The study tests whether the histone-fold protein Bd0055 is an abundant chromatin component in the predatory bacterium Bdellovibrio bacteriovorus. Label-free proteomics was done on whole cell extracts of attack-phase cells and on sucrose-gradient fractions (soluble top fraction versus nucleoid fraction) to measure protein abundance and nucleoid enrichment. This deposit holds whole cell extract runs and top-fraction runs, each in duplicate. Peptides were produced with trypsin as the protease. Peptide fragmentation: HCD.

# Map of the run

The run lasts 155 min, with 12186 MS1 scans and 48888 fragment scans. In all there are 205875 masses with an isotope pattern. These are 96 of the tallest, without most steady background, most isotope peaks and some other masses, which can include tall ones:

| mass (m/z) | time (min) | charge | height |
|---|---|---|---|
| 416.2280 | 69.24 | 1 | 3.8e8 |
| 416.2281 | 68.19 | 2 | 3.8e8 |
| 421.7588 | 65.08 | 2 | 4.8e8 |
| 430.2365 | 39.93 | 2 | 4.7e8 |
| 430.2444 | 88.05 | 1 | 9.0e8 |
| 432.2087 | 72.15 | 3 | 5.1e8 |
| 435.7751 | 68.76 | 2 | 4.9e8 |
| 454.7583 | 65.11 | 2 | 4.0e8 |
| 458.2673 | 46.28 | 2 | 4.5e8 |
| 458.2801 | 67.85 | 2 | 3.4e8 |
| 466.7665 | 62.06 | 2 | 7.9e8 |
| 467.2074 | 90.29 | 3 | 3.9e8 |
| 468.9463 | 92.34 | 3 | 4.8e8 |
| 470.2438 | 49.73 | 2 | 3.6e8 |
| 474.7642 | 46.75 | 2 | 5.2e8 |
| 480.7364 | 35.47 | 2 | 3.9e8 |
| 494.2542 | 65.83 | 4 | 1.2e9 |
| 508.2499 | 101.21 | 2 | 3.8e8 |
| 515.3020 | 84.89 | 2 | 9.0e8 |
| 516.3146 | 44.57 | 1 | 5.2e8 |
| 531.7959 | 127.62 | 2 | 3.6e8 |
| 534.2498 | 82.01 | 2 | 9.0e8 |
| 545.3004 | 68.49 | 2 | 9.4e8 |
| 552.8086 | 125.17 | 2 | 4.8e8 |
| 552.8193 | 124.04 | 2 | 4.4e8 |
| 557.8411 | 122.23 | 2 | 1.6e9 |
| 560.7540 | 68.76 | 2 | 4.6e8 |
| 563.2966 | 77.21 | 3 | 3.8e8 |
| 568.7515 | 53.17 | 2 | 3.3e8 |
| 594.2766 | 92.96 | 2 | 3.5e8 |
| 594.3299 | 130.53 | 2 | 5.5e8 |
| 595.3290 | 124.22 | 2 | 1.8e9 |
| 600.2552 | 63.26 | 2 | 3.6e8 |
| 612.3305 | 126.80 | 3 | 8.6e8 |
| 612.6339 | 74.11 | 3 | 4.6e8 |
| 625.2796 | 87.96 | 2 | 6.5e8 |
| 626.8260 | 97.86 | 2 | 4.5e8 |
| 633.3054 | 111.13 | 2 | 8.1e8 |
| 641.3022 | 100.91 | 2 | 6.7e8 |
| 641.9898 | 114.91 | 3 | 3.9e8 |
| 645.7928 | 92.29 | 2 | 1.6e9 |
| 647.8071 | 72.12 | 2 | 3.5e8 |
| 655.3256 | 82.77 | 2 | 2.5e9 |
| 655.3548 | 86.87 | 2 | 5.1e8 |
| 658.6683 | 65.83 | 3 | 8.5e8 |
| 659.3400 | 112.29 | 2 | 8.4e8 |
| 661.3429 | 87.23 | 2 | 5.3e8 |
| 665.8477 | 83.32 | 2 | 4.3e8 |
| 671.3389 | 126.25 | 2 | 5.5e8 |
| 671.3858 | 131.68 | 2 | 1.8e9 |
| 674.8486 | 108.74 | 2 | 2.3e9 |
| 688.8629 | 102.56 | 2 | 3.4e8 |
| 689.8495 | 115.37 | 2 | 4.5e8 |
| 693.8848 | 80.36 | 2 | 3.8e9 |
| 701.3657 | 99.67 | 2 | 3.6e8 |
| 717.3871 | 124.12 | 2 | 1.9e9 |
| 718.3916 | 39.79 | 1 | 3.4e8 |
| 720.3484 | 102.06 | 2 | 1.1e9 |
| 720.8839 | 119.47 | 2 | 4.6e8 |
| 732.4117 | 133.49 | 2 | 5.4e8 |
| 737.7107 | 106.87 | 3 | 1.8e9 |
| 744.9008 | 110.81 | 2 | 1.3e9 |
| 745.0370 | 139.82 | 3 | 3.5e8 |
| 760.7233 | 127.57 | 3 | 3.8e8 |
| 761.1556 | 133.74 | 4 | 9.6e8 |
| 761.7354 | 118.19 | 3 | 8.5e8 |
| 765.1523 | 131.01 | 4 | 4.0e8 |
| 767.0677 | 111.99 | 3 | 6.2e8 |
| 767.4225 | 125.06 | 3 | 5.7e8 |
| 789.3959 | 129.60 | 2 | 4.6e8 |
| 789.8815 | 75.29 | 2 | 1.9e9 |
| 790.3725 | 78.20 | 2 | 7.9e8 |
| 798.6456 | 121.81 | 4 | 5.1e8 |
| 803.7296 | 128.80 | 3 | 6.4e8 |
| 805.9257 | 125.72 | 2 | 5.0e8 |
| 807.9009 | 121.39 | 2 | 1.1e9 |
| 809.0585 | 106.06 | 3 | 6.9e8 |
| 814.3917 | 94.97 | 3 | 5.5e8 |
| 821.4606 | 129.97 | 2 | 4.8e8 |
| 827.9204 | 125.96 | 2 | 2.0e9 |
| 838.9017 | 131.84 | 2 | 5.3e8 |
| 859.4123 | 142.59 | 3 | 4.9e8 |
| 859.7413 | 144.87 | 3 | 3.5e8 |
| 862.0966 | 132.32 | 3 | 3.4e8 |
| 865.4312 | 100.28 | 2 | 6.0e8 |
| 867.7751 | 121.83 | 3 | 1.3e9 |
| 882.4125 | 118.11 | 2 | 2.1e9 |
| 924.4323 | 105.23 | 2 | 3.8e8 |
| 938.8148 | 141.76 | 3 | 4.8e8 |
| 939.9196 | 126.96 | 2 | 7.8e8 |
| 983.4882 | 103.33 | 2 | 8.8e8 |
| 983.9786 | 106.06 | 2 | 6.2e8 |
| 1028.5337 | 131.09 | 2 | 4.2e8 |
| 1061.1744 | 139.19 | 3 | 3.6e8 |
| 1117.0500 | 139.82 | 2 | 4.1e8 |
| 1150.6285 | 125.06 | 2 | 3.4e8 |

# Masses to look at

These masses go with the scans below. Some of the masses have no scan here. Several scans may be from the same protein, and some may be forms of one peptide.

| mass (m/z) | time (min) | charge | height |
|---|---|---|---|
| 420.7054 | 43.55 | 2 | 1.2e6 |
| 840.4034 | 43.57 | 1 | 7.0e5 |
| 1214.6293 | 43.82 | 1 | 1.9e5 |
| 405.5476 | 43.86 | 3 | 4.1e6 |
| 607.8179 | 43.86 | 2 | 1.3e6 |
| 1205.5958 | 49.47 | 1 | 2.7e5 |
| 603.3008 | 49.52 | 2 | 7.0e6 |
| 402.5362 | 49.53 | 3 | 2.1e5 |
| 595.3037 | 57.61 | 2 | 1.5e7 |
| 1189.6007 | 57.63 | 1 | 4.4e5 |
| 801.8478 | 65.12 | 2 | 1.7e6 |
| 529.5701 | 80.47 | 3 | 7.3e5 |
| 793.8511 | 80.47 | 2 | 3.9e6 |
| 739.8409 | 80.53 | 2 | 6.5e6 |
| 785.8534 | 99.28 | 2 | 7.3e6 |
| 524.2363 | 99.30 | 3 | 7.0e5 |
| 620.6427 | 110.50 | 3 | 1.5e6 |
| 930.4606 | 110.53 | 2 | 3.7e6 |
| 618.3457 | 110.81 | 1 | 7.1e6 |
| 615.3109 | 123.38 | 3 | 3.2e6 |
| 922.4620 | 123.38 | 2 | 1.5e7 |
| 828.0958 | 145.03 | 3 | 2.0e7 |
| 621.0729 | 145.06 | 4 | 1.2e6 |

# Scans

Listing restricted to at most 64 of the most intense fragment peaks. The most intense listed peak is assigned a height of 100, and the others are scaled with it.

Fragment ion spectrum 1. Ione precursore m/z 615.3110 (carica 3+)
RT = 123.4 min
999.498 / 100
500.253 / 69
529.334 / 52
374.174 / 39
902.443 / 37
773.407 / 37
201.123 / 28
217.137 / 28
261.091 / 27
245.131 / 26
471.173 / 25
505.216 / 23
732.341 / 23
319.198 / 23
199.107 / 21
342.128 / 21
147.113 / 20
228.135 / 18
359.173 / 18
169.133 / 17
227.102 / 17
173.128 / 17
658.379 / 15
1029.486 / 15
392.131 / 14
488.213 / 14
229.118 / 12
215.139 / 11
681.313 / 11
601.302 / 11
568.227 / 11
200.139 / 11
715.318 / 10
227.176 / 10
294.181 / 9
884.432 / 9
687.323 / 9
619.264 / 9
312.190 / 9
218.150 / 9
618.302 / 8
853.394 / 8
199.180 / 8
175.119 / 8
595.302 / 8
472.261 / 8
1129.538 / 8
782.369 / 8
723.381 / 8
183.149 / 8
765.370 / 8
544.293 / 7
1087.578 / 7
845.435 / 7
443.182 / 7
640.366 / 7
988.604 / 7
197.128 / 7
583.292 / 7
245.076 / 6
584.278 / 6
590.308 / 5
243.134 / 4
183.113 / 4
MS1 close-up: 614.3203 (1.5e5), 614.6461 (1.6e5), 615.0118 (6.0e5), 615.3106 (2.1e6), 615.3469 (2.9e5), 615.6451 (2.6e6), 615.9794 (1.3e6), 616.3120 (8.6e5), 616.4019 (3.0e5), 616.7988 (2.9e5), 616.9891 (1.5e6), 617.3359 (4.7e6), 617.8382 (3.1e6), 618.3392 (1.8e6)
Peak assignments:
* 147.113 = y1 +K
* 218.150 = y2 +A
* 319.198 = y3 +T
* 529.334 = y5 +PI
* 658.379 = y6 +E
* 773.407 = y7 +D
* 902.443 = y8 +E
* 999.498 = y9 +P
* 500.253 = y9++
* 245.131 = b2 +IM
* 374.174 = b3 +E
* 505.216 = b4 +M
* 618.302 = b5 +L
* 732.341 = b6 +N
* 200.139 = y2-H2O
* 201.123 = y2-NH3
* 640.366 = y6-H2O
* 884.432 = y8-H2O
* 715.318 = b6-NH3
* 217.137 = a2
* 590.308 = a5
* 197.128 = internal-IT-H2O
* 199.107 = internal-PE-CO
* 215.139 = internal-IT
* 227.102 = internal-PE
* 228.135 = internal-LN
* 245.076 = internal-ED
* 261.091 = internal-ME
* 294.181 = internal-PIT-H2O
* 312.190 = internal-PIT
* 342.128 = internal-PED
* 359.173 = internal-MLN
* 392.131 = internal-MEM
* 471.173 = internal-PEDE
* 472.261 = internal-MLNI
* 568.227 = internal-PEDEP
* 681.313 = internal-PEDEPI
Candidate: IMEMLNIPEDEPITAK - 0.99
From: Protein translocase subunit SecA (secA, Q6MR29)

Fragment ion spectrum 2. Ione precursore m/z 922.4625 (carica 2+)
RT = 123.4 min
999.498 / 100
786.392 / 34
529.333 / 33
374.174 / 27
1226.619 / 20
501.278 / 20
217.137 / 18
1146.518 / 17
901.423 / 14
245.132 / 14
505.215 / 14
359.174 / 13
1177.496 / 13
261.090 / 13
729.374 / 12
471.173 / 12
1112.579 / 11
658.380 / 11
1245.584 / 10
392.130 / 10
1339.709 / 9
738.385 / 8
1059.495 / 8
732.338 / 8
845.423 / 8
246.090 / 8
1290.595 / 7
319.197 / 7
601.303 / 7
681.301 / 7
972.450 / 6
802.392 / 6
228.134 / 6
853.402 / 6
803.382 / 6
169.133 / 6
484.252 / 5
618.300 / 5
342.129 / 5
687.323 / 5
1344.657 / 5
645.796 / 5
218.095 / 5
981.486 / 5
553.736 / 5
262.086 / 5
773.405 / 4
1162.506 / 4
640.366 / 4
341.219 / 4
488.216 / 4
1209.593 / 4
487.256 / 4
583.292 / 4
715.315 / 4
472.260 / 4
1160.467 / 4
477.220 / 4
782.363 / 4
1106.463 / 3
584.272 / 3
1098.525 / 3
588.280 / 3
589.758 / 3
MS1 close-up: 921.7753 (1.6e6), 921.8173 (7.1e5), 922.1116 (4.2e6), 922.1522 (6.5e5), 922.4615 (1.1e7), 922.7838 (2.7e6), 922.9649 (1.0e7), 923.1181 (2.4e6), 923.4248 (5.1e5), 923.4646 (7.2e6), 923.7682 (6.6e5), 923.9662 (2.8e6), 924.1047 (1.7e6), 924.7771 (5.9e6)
The same neutral mass as scan 1, in a different charge state and at about the same time. Recurring here: scan 1's b4, b5, b6, y3, y5, y6, y7 and y9.
Peak assignments:
* 319.197 = y3 +TAK
* 529.333 = y5 +PI
* 658.380 = y6 +E
* 773.405 = y7 +D
* 999.498 = y9 +PE
* 1112.579 = y10 +I
* 1226.619 = y11 +N
* 1339.709 = y12 +L
* 245.132 = b2 +IM
* 374.174 = b3 +E
* 505.215 = b4 +M
* 618.300 = b5 +L
* 732.338 = b6 +N
* 845.423 = b7 +I
* 640.366 = y6-H2O
* 981.486 = y9-H2O
* 1209.593 = y11-NH3
* 715.315 = b6-NH3
* 217.137 = a2
* 477.220 = a4
* 228.134 = internal-LN
* 261.090 = internal-ME
* 341.219 = internal-LNI
* 342.129 = internal-PED
* 359.174 = internal-MLN
* 392.130 = internal-MEM
* 471.173 = internal-PEDE
* 472.260 = internal-MLNI
* 488.216 = internal-EMLN
Candidate: IMEMLNIPEDEPITAK - 0.99
From: Protein translocase subunit SecA (secA, Q6MR29)
Another precursor seems to contribute: NM(+15.99)ITGAAQMDGAILVVSSADGPM(+15.99)PQTR [z=3] - b2 262.086, y4 501.278, y7 802.392, b11 1106.463, y11 1162.506, b12 1177.496

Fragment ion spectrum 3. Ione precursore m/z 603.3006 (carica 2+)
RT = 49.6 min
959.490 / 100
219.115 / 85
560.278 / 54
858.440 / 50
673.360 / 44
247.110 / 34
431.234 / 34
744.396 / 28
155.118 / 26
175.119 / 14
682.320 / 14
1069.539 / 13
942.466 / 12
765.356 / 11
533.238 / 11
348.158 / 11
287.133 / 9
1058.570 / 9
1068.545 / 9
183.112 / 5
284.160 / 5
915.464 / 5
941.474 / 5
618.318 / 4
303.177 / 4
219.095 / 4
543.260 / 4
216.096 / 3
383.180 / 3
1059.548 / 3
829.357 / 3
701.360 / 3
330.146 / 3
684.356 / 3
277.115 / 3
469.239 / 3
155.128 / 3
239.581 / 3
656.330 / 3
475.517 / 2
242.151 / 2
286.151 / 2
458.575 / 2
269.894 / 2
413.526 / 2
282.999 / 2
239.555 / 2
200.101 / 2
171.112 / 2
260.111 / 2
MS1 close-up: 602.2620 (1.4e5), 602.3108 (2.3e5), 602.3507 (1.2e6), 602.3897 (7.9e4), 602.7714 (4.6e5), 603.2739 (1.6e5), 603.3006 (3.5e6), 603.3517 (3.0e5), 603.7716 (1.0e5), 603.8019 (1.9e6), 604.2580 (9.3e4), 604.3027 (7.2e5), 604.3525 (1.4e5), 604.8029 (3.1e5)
Peak assignments:
* 175.119 = y1 +R
* 303.177 = y2 +Q
* 431.234 = y4 +GA
* 560.278 = y5 +E
* 673.360 = y6 +I
* 744.396 = y7 +A
* 858.440 = y8 +N
* 959.490 = y9 +T
* 247.110 = b2 +M(+15.99)V
* 348.158 = b3 +T
* 533.238 = b5 +NA
* 286.151 = y2-NH3
* 656.330 = y6-NH3
* 941.474 = y9-H2O
* 942.466 = y9-NH3
* 183.112 = b2-CH4SO
* 284.160 = b3-CH4SO
* 330.146 = b3-H2O
* 469.239 = b5-CH4SO
* 219.115 = a2
* 200.101 = internal-AQ
* 216.096 = internal-TN
* 287.133 = internal-TNA
Candidate: M(+15.99)VTNAIEGAQR - 0.99
From: Protein translocase subunit SecA (secA, Q6MR29)

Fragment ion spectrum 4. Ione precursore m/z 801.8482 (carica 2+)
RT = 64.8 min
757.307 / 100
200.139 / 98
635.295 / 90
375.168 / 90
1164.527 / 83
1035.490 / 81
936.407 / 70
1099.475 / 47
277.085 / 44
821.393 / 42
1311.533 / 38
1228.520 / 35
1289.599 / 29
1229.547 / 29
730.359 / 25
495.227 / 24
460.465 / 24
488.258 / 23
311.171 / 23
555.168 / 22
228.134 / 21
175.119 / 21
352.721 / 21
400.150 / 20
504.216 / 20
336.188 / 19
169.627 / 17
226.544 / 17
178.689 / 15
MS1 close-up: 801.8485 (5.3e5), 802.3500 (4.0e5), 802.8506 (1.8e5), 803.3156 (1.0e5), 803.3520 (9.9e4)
Peak assignments:
* 175.119 = y1 +R
* 488.258 = y4 +NAQ
* 635.295 = y5 +M(+15.99)
* 821.393 = y7 +SV
* 936.407 = y8 +D
* 1099.475 = y9 +Y
* 1228.520 = y10 +E
* 228.134 = b2 +NL
* 375.168 = b3 +M(+15.99)
* 504.216 = b4 +E
* 1035.490 = y9-CH4SO
* 1164.527 = y10-CH4SO
* 311.171 = b3-CH4SO
* 200.139 = a2
* 277.085 = internal-M(+15.99)E
Candidate: NLM(+15.99)EYDSVM(+15.99)NAQR - 0.80 / NLM(+15.99)EYDSVMNSQR - 0.20
From: Protein translocase subunit SecA (secA, Q6MR29), if the peptide is right

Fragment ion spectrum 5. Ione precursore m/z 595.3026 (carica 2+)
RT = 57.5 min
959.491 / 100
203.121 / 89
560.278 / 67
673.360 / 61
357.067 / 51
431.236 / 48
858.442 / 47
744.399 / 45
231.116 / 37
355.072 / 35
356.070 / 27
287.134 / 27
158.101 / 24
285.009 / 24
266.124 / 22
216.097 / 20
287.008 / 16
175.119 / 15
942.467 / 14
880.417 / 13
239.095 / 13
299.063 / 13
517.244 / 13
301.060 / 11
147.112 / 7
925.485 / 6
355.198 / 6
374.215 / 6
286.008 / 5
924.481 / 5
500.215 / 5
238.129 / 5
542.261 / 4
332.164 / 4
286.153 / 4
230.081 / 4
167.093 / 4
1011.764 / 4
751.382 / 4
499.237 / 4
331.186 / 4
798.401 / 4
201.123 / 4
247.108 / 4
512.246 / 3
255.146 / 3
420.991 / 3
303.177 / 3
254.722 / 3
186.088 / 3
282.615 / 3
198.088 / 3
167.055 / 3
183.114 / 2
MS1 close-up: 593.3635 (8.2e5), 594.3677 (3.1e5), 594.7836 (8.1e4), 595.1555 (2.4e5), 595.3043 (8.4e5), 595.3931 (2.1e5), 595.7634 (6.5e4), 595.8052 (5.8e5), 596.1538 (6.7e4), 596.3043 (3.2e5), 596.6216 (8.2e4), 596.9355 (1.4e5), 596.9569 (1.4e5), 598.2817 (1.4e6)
Against scan 3, this peptide measures about 16.00 Da lighter. Recurring here: that scan's y1, y2, y4, y5, y6, y7, y8 and y9. Shifted by that mass: scan 3's b2 to 231.116, b3 to 332.164, b5 to 517.244.
Peak assignments:
* 175.119 = y1 +R
* 303.177 = y2 +Q
* 374.215 = y3 +A
* 431.236 = y4 +G
* 560.278 = y5 +E
* 673.360 = y6 +I
* 744.399 = y7 +A
* 858.442 = y8 +N
* 959.491 = y9 +T
* 231.116 = b2 +MV
* 332.164 = b3 +T
* 517.244 = b5 +NA
* 286.153 = y2-NH3
* 942.467 = y9-NH3
* 499.237 = b5-H2O
* 500.215 = b5-NH3
* 203.121 = a2
* 183.114 = internal-VT-H2O
* 186.088 = internal-NA
* 198.088 = internal-TN-H2O
* 201.123 = internal-VT
* 216.097 = internal-TN
* 287.134 = internal-TNA
Candidate: MVTNAIEGAQR - 0.99
From: Protein translocase subunit SecA (secA, Q6MR29)

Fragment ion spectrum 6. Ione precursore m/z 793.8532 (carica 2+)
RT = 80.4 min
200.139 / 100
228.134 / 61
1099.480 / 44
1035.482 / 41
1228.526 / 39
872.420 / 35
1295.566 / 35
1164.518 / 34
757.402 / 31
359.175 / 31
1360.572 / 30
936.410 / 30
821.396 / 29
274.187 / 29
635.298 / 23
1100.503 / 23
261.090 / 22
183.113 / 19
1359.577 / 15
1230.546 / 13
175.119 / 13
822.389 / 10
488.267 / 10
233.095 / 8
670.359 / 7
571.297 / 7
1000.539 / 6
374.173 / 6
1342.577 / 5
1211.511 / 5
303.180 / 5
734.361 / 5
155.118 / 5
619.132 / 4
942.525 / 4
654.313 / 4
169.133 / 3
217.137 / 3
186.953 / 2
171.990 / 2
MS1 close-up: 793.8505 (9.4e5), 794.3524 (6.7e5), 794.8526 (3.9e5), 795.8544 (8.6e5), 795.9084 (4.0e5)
Peak assignments:
* 175.119 = y1 +R
* 303.180 = y2 +Q
* 488.267 = y4 +NA
* 635.298 = y5 +M(+15.99)
* 734.361 = y6 +V
* 821.396 = y7 +S
* 936.410 = y8 +D
* 1099.480 = y9 +Y
* 1228.526 = y10 +E
* 1359.577 = y11 +M
* 228.134 = b2 +NL
* 359.175 = b3 +M
* 571.297 = y5-CH4SO
* 670.359 = y6-CH4SO
* 872.420 = y8-CH4SO
* 1035.482 = y9-CH4SO
* 1211.511 = y10-NH3
* 1295.566 = y11-CH4SO
* 200.139 = a2
* 233.095 = internal-ME-CO
* 261.090 = internal-ME
* 374.173 = internal-LME
Candidate: NLMEYDSVM(+15.99)NAQR - 0.90 / NLMEYDSVMNSQR - 0.10
From: Protein translocase subunit SecA (secA, Q6MR29)

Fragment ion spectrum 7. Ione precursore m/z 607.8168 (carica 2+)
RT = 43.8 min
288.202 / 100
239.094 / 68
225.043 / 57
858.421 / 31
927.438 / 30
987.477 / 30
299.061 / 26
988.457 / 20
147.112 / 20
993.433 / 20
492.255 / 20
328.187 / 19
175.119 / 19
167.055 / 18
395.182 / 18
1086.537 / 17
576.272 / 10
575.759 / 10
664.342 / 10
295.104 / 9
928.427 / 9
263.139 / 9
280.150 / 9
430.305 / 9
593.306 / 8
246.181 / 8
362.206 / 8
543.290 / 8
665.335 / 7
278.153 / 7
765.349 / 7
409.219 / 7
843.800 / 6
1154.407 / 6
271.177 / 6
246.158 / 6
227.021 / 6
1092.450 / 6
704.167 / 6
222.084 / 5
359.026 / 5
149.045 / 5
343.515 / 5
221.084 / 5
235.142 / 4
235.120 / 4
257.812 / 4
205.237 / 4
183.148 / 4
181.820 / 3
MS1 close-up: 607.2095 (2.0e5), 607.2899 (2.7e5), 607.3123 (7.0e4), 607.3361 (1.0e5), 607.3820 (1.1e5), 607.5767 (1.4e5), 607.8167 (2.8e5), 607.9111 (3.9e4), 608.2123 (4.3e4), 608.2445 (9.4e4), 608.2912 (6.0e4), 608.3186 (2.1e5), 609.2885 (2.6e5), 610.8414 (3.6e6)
Peak assignments:
* 175.119 = y1 +R
* 288.202 = y2 +I
* 664.342 = y5 +NFD
* 858.421 = y7 +GH
* 987.477 = y8 +E
* 1086.537 = y9 +V
* 665.335 = b6
* 927.438 = b8 +FD
* 271.177 = y2-NH3
Candidate: KVEGHNFDIR - 0.99
From: Protein translocase subunit SecA (secA, Q6MR29)

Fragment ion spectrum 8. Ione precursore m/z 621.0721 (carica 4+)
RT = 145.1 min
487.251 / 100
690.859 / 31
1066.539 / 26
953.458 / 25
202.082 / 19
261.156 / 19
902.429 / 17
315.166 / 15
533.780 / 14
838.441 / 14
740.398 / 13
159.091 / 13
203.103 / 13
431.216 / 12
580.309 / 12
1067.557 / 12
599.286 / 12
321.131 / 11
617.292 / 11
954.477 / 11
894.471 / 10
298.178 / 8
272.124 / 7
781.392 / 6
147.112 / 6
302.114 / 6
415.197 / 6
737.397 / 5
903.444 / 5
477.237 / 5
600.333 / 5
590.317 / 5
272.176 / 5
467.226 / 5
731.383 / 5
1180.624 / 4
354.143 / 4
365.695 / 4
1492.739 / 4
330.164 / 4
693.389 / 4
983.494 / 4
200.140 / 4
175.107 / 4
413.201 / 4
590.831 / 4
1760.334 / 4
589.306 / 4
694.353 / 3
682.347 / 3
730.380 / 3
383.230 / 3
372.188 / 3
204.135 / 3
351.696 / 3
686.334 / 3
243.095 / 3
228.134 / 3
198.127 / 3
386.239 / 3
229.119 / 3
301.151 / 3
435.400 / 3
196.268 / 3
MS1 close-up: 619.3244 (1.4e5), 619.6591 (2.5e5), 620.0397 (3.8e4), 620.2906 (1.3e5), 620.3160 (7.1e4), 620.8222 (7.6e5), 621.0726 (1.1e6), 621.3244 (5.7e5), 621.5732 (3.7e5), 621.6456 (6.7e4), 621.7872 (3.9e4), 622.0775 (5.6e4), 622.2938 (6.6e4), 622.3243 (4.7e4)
Peak assignments:
* 147.112 = y1 +K
* 204.135 = y2 +G
* 261.156 = y3 +G
* 487.251 = y5 +PE
* 600.333 = y6 +I
* 737.397 = y7 +H
* 838.441 = y8 +T
* 953.458 = y9 +D
* 477.237 = y9++
* 1066.539 = y10 +L
* 533.780 = y10++
* 590.317 = y11++ +L
* 690.859 = y13++ +SN
* 740.398 = y14++ +V
* 203.103 = b2 +TT
* 431.216 = b4 +LD
* 617.292 = b5 +W
* 730.380 = b6 +L
* 902.429 = b8 +GD
* 372.188 = y4-H2O
* 682.347 = y13-NH3++
* 731.383 = y14-H2O++
* 298.178 = b3-H2O
* 413.201 = b4-H2O
* 599.286 = b5-H2O
* 983.494 = b9-H2O
* 175.107 = a2
* 200.140 = internal-NL-CO
* 202.082 = internal-SN
* 228.134 = internal-NL
* 229.119 = internal-LD
* 272.124 = internal-GDV
* 301.151 = internal-VSN
* 302.114 = internal-DW
* 315.166 = internal-SNL
* 330.164 = internal-TLD
* 354.143 = internal-DTH
* 415.197 = internal-LDW
* 467.226 = internal-LDTH
* 159.091 = W immonium
Candidate: TTLDWLGDVVSNLLDTHIPEGGK as its M+1 isotope - 0.99
From: Protein translocase subunit SecA (secA, Q6MR29)

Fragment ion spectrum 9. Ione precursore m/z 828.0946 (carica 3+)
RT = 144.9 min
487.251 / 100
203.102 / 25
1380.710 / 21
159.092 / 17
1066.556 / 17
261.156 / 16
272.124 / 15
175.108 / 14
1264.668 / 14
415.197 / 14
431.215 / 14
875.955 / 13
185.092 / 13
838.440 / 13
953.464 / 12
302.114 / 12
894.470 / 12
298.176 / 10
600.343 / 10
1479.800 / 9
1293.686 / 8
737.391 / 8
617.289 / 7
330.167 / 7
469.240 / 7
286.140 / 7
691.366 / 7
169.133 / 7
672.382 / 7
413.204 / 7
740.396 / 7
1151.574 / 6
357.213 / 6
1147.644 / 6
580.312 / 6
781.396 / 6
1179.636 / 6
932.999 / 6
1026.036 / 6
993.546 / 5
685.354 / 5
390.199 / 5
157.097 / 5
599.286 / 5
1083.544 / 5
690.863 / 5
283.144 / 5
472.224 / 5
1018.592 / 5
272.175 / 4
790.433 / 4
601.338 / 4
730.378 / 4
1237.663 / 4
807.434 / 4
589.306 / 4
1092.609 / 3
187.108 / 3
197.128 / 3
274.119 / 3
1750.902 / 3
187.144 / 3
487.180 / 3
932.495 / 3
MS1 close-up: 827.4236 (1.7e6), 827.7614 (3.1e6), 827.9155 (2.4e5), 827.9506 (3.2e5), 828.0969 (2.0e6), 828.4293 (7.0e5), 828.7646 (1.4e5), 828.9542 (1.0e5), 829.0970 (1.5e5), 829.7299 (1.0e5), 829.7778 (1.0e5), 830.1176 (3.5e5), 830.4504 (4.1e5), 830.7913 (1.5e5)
Peak assignments:
* 261.156 = y3 +GGK
* 390.199 = y4 +E
* 487.251 = y5 +P
* 600.343 = y6 +I
* 737.391 = y7 +H
* 838.440 = y8 +T
* 953.464 = y9 +D
* 1066.556 = y10 +L
* 1179.636 = y11 +L
* 1293.686 = y12 +N
* 1380.710 = y13 +S
* 690.863 = y13++
* 1479.800 = y14 +V
* 740.396 = y14++
* 1750.902 = y17 +GDV
* 875.955 = y17++
* 932.495 = y18++ +L
* 203.102 = b2 +TT
* 431.215 = b4 +LD
* 617.289 = b5 +W
* 730.378 = b6 +L
* 187.108 = y2-NH3
* 469.240 = y5-H2O
* 185.092 = b2-H2O
* 298.176 = b3-H2O
* 413.204 = b4-H2O
* 599.286 = b5-H2O
* 175.108 = a2
* 272.124 = internal-GDV
* 274.119 = internal-DW-CO
* 286.140 = internal-LGD
* 302.114 = internal-DW
* 330.167 = internal-TLD
* 415.197 = internal-LDW
* 159.092 = W immonium
* 691.366 = y13++ M+1
* 932.999 = y18++ M+1
Candidate: TTLDWLGDVVSNLLDTHIPEGGK as its M+2 isotope - 0.99
From: Protein translocase subunit SecA (secA, Q6MR29)

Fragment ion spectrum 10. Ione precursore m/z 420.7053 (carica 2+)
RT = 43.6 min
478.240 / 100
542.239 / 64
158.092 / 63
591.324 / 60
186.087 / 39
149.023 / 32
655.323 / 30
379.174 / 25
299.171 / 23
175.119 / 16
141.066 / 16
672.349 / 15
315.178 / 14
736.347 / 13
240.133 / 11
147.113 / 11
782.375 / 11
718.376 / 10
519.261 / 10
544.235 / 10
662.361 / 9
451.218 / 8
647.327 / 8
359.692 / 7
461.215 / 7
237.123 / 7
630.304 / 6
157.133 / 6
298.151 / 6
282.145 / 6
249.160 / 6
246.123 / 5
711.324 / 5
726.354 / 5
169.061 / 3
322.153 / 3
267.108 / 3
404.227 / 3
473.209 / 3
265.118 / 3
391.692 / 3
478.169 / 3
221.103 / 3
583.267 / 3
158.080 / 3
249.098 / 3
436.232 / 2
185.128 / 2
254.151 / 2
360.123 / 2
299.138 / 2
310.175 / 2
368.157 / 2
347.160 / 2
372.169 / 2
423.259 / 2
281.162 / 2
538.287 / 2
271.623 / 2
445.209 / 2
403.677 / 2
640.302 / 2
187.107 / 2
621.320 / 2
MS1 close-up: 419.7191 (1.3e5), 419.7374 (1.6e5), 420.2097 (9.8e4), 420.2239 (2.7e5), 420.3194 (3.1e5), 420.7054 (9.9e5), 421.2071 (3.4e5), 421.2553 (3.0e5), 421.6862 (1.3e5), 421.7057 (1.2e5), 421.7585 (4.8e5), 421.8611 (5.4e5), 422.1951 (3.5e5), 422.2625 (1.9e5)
Peak assignments:
* 175.119 = y1 +R
* 322.153 = y2 +M(+15.99)
* 379.174 = y3 +G
* 542.239 = y4 +Y
* 271.623 = y4++
* 655.323 = y5 +I
* 726.354 = y6 +A
* 186.087 = b2 +NA
* 299.171 = b3 +I
* 315.178 = y3-CH4SO
* 478.240 = y4-CH4SO
* 591.324 = y5-CH4SO
* 662.361 = y6-CH4SO
* 169.061 = b2-NH3
* 281.162 = b3-H2O
* 282.145 = b3-NH3
* 445.209 = b4-NH3
* 158.092 = a2
Candidate: NAIYGM(+15.99)R - 0.99
From: Protein translocase subunit SecA (secA, Q6MR29)

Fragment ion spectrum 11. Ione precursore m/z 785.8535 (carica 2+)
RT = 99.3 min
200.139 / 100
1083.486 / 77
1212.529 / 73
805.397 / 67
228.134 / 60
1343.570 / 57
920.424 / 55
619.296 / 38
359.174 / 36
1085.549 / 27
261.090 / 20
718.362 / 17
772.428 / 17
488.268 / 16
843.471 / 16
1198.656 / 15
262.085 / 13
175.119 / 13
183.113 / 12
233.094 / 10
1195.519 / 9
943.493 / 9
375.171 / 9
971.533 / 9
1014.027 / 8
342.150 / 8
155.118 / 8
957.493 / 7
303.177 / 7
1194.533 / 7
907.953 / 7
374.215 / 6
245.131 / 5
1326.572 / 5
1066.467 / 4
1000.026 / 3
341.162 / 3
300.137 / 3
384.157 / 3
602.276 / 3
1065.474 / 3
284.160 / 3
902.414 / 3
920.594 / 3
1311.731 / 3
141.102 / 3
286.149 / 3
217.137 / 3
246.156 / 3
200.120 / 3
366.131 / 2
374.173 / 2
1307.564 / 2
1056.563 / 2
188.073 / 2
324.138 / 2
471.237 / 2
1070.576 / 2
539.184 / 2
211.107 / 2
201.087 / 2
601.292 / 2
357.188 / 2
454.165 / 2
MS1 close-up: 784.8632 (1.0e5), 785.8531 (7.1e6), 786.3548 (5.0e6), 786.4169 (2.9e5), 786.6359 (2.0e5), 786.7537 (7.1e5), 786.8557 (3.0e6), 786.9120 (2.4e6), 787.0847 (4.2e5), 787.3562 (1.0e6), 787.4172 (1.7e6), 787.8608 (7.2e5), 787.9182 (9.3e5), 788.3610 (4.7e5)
Compared with scan 6, the neutral mass is about 16.00 Da lighter. Shared peaks include that scan's b2, b3, y1 and y2. Shifted by that mass: that scan's y5 to 619.296, y6 to 718.362, y7 to 805.397, y8 to 920.424, y9 to 1083.486.
Peak assignments:
* 175.119 = y1 +R
* 303.177 = y2 +Q
* 374.215 = y3 +A
* 619.296 = y5 +MN
* 718.362 = y6 +V
* 805.397 = y7 +S
* 920.424 = y8 +D
* 1083.486 = y9 +Y
* 1212.529 = y10 +E
* 1343.570 = y11 +M
* 228.134 = b2 +NL
* 359.174 = b3 +M
* 286.149 = y2-NH3
* 357.188 = y3-NH3
* 602.276 = y5-NH3
* 902.414 = y8-H2O
* 1065.474 = y9-H2O
* 1066.467 = y9-NH3
* 211.107 = b2-NH3
* 341.162 = b3-H2O
* 342.150 = b3-NH3
* 200.139 = a2
* 217.137 = internal-LM-CO
* 233.094 = internal-ME-CO
* 245.131 = internal-LM
* 261.090 = internal-ME
* 366.131 = internal-YDS
* 374.173 = internal-LME
Candidate: NLMEYDSVMNAQR - 0.99
From: Protein translocase subunit SecA (secA, Q6MR29)

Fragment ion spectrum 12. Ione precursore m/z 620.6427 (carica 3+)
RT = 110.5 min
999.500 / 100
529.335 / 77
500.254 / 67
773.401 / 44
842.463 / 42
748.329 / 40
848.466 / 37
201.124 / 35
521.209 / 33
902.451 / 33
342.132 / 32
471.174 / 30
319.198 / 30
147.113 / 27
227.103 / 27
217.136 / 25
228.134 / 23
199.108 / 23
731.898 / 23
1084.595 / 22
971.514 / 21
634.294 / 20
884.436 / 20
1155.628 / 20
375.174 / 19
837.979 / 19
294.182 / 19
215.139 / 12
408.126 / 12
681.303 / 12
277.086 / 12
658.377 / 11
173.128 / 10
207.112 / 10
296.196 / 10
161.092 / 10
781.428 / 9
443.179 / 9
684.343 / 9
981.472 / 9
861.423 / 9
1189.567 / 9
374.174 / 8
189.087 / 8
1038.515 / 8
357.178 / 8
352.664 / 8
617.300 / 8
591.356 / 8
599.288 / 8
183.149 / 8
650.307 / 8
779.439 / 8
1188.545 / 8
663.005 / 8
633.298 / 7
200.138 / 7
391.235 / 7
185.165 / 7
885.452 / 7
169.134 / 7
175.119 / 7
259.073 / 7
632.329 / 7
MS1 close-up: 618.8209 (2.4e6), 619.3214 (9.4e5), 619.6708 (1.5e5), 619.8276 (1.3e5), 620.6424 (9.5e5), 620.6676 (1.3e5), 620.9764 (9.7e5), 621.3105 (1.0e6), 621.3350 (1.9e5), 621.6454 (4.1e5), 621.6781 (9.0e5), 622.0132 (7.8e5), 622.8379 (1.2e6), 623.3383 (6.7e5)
Relative to scan 1, this peptide measures about 16.00 Da heavier. Shared peaks include that scan's y1, y3, y5, y6, y7, y8, y9 and y9++. Shifted by that mass: scan 1's b4 to 521.209, b5 to 634.294, b6 to 748.329.
Peak assignments:
* 147.113 = y1 +K
* 319.198 = y3 +TA
* 529.335 = y5 +PI
* 658.377 = y6 +E
* 773.401 = y7 +D
* 902.451 = y8 +E
* 999.500 = y9 +P
* 500.254 = y9++
* 374.174 = b3 +IME
* 521.209 = b4 +M(+15.99)
* 634.294 = b5 +L
* 748.329 = b6 +N
* 861.423 = b7 +I
* 200.138 = y2-H2O
* 201.124 = y2-NH3
* 884.436 = y8-H2O
* 684.343 = b6-CH4SO
* 217.136 = a2
* 199.108 = internal-PE-CO
* 215.139 = internal-IT
* 227.103 = internal-PE
* 228.134 = internal-LN
* 259.073 = internal-EM(+15.99)-H2O
* 277.086 = internal-EM(+15.99)
* 342.132 = internal-PED
* 408.126 = internal-MEM(+15.99)
* 471.174 = internal-PEDE
Candidate: IMEM(+15.99)LNIPEDEPITAK - 0.95
From: Protein translocase subunit SecA (secA, Q6MR29)

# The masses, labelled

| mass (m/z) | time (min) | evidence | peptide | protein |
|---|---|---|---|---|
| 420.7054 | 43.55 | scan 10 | NAIYGM(+15.99)R | secA |
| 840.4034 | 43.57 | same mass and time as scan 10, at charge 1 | NAIYGM(+15.99)R | secA |
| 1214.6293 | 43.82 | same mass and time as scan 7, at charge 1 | KVEGHNFDIR | secA |
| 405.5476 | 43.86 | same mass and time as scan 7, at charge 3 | KVEGHNFDIR | secA |
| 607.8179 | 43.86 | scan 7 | KVEGHNFDIR | secA |
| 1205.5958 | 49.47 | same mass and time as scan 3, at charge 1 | M(+15.99)VTNAIEGAQR | secA |
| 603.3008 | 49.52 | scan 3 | M(+15.99)VTNAIEGAQR | secA |
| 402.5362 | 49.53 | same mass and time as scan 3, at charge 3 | M(+15.99)VTNAIEGAQR | secA |
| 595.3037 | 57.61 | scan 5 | MVTNAIEGAQR | secA |
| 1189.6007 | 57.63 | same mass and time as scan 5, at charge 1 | MVTNAIEGAQR | secA |
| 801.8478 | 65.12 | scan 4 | NLM(+15.99)EYDSVM(+15.99)NAQR (uncertain) | secA, if the peptide is right |
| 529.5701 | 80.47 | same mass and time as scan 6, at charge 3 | NLMEYDSVM(+15.99)NAQR | secA |
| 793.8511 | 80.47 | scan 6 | NLMEYDSVM(+15.99)NAQR | secA |
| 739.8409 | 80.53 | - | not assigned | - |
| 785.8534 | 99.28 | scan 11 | NLMEYDSVMNAQR | secA |
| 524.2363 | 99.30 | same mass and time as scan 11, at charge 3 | NLMEYDSVMNAQR | secA |
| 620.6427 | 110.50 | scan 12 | IMEM(+15.99)LNIPEDEPITAK | secA |
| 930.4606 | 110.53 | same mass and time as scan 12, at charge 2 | IMEM(+15.99)LNIPEDEPITAK | secA |
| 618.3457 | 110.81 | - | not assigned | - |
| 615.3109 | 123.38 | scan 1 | IMEMLNIPEDEPITAK | secA |
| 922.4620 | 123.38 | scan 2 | IMEMLNIPEDEPITAK | secA |
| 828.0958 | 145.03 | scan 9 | TTLDWLGDVVSNLLDTHIPEGGK as its M+2 isotope | secA |
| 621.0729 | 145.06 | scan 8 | TTLDWLGDVVSNLLDTHIPEGGK as its M+1 isotope | secA |

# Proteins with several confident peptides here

- Scans 1, 2, 3, 5, 6, 7, 8, 9, 10, 11 and 12: 6 peptides of Protein translocase subunit SecA (secA, Q6MR29). These scans cover residues 593-629, 631-650 and 662-684 of its 889 residues. Scan 4 may belong here too.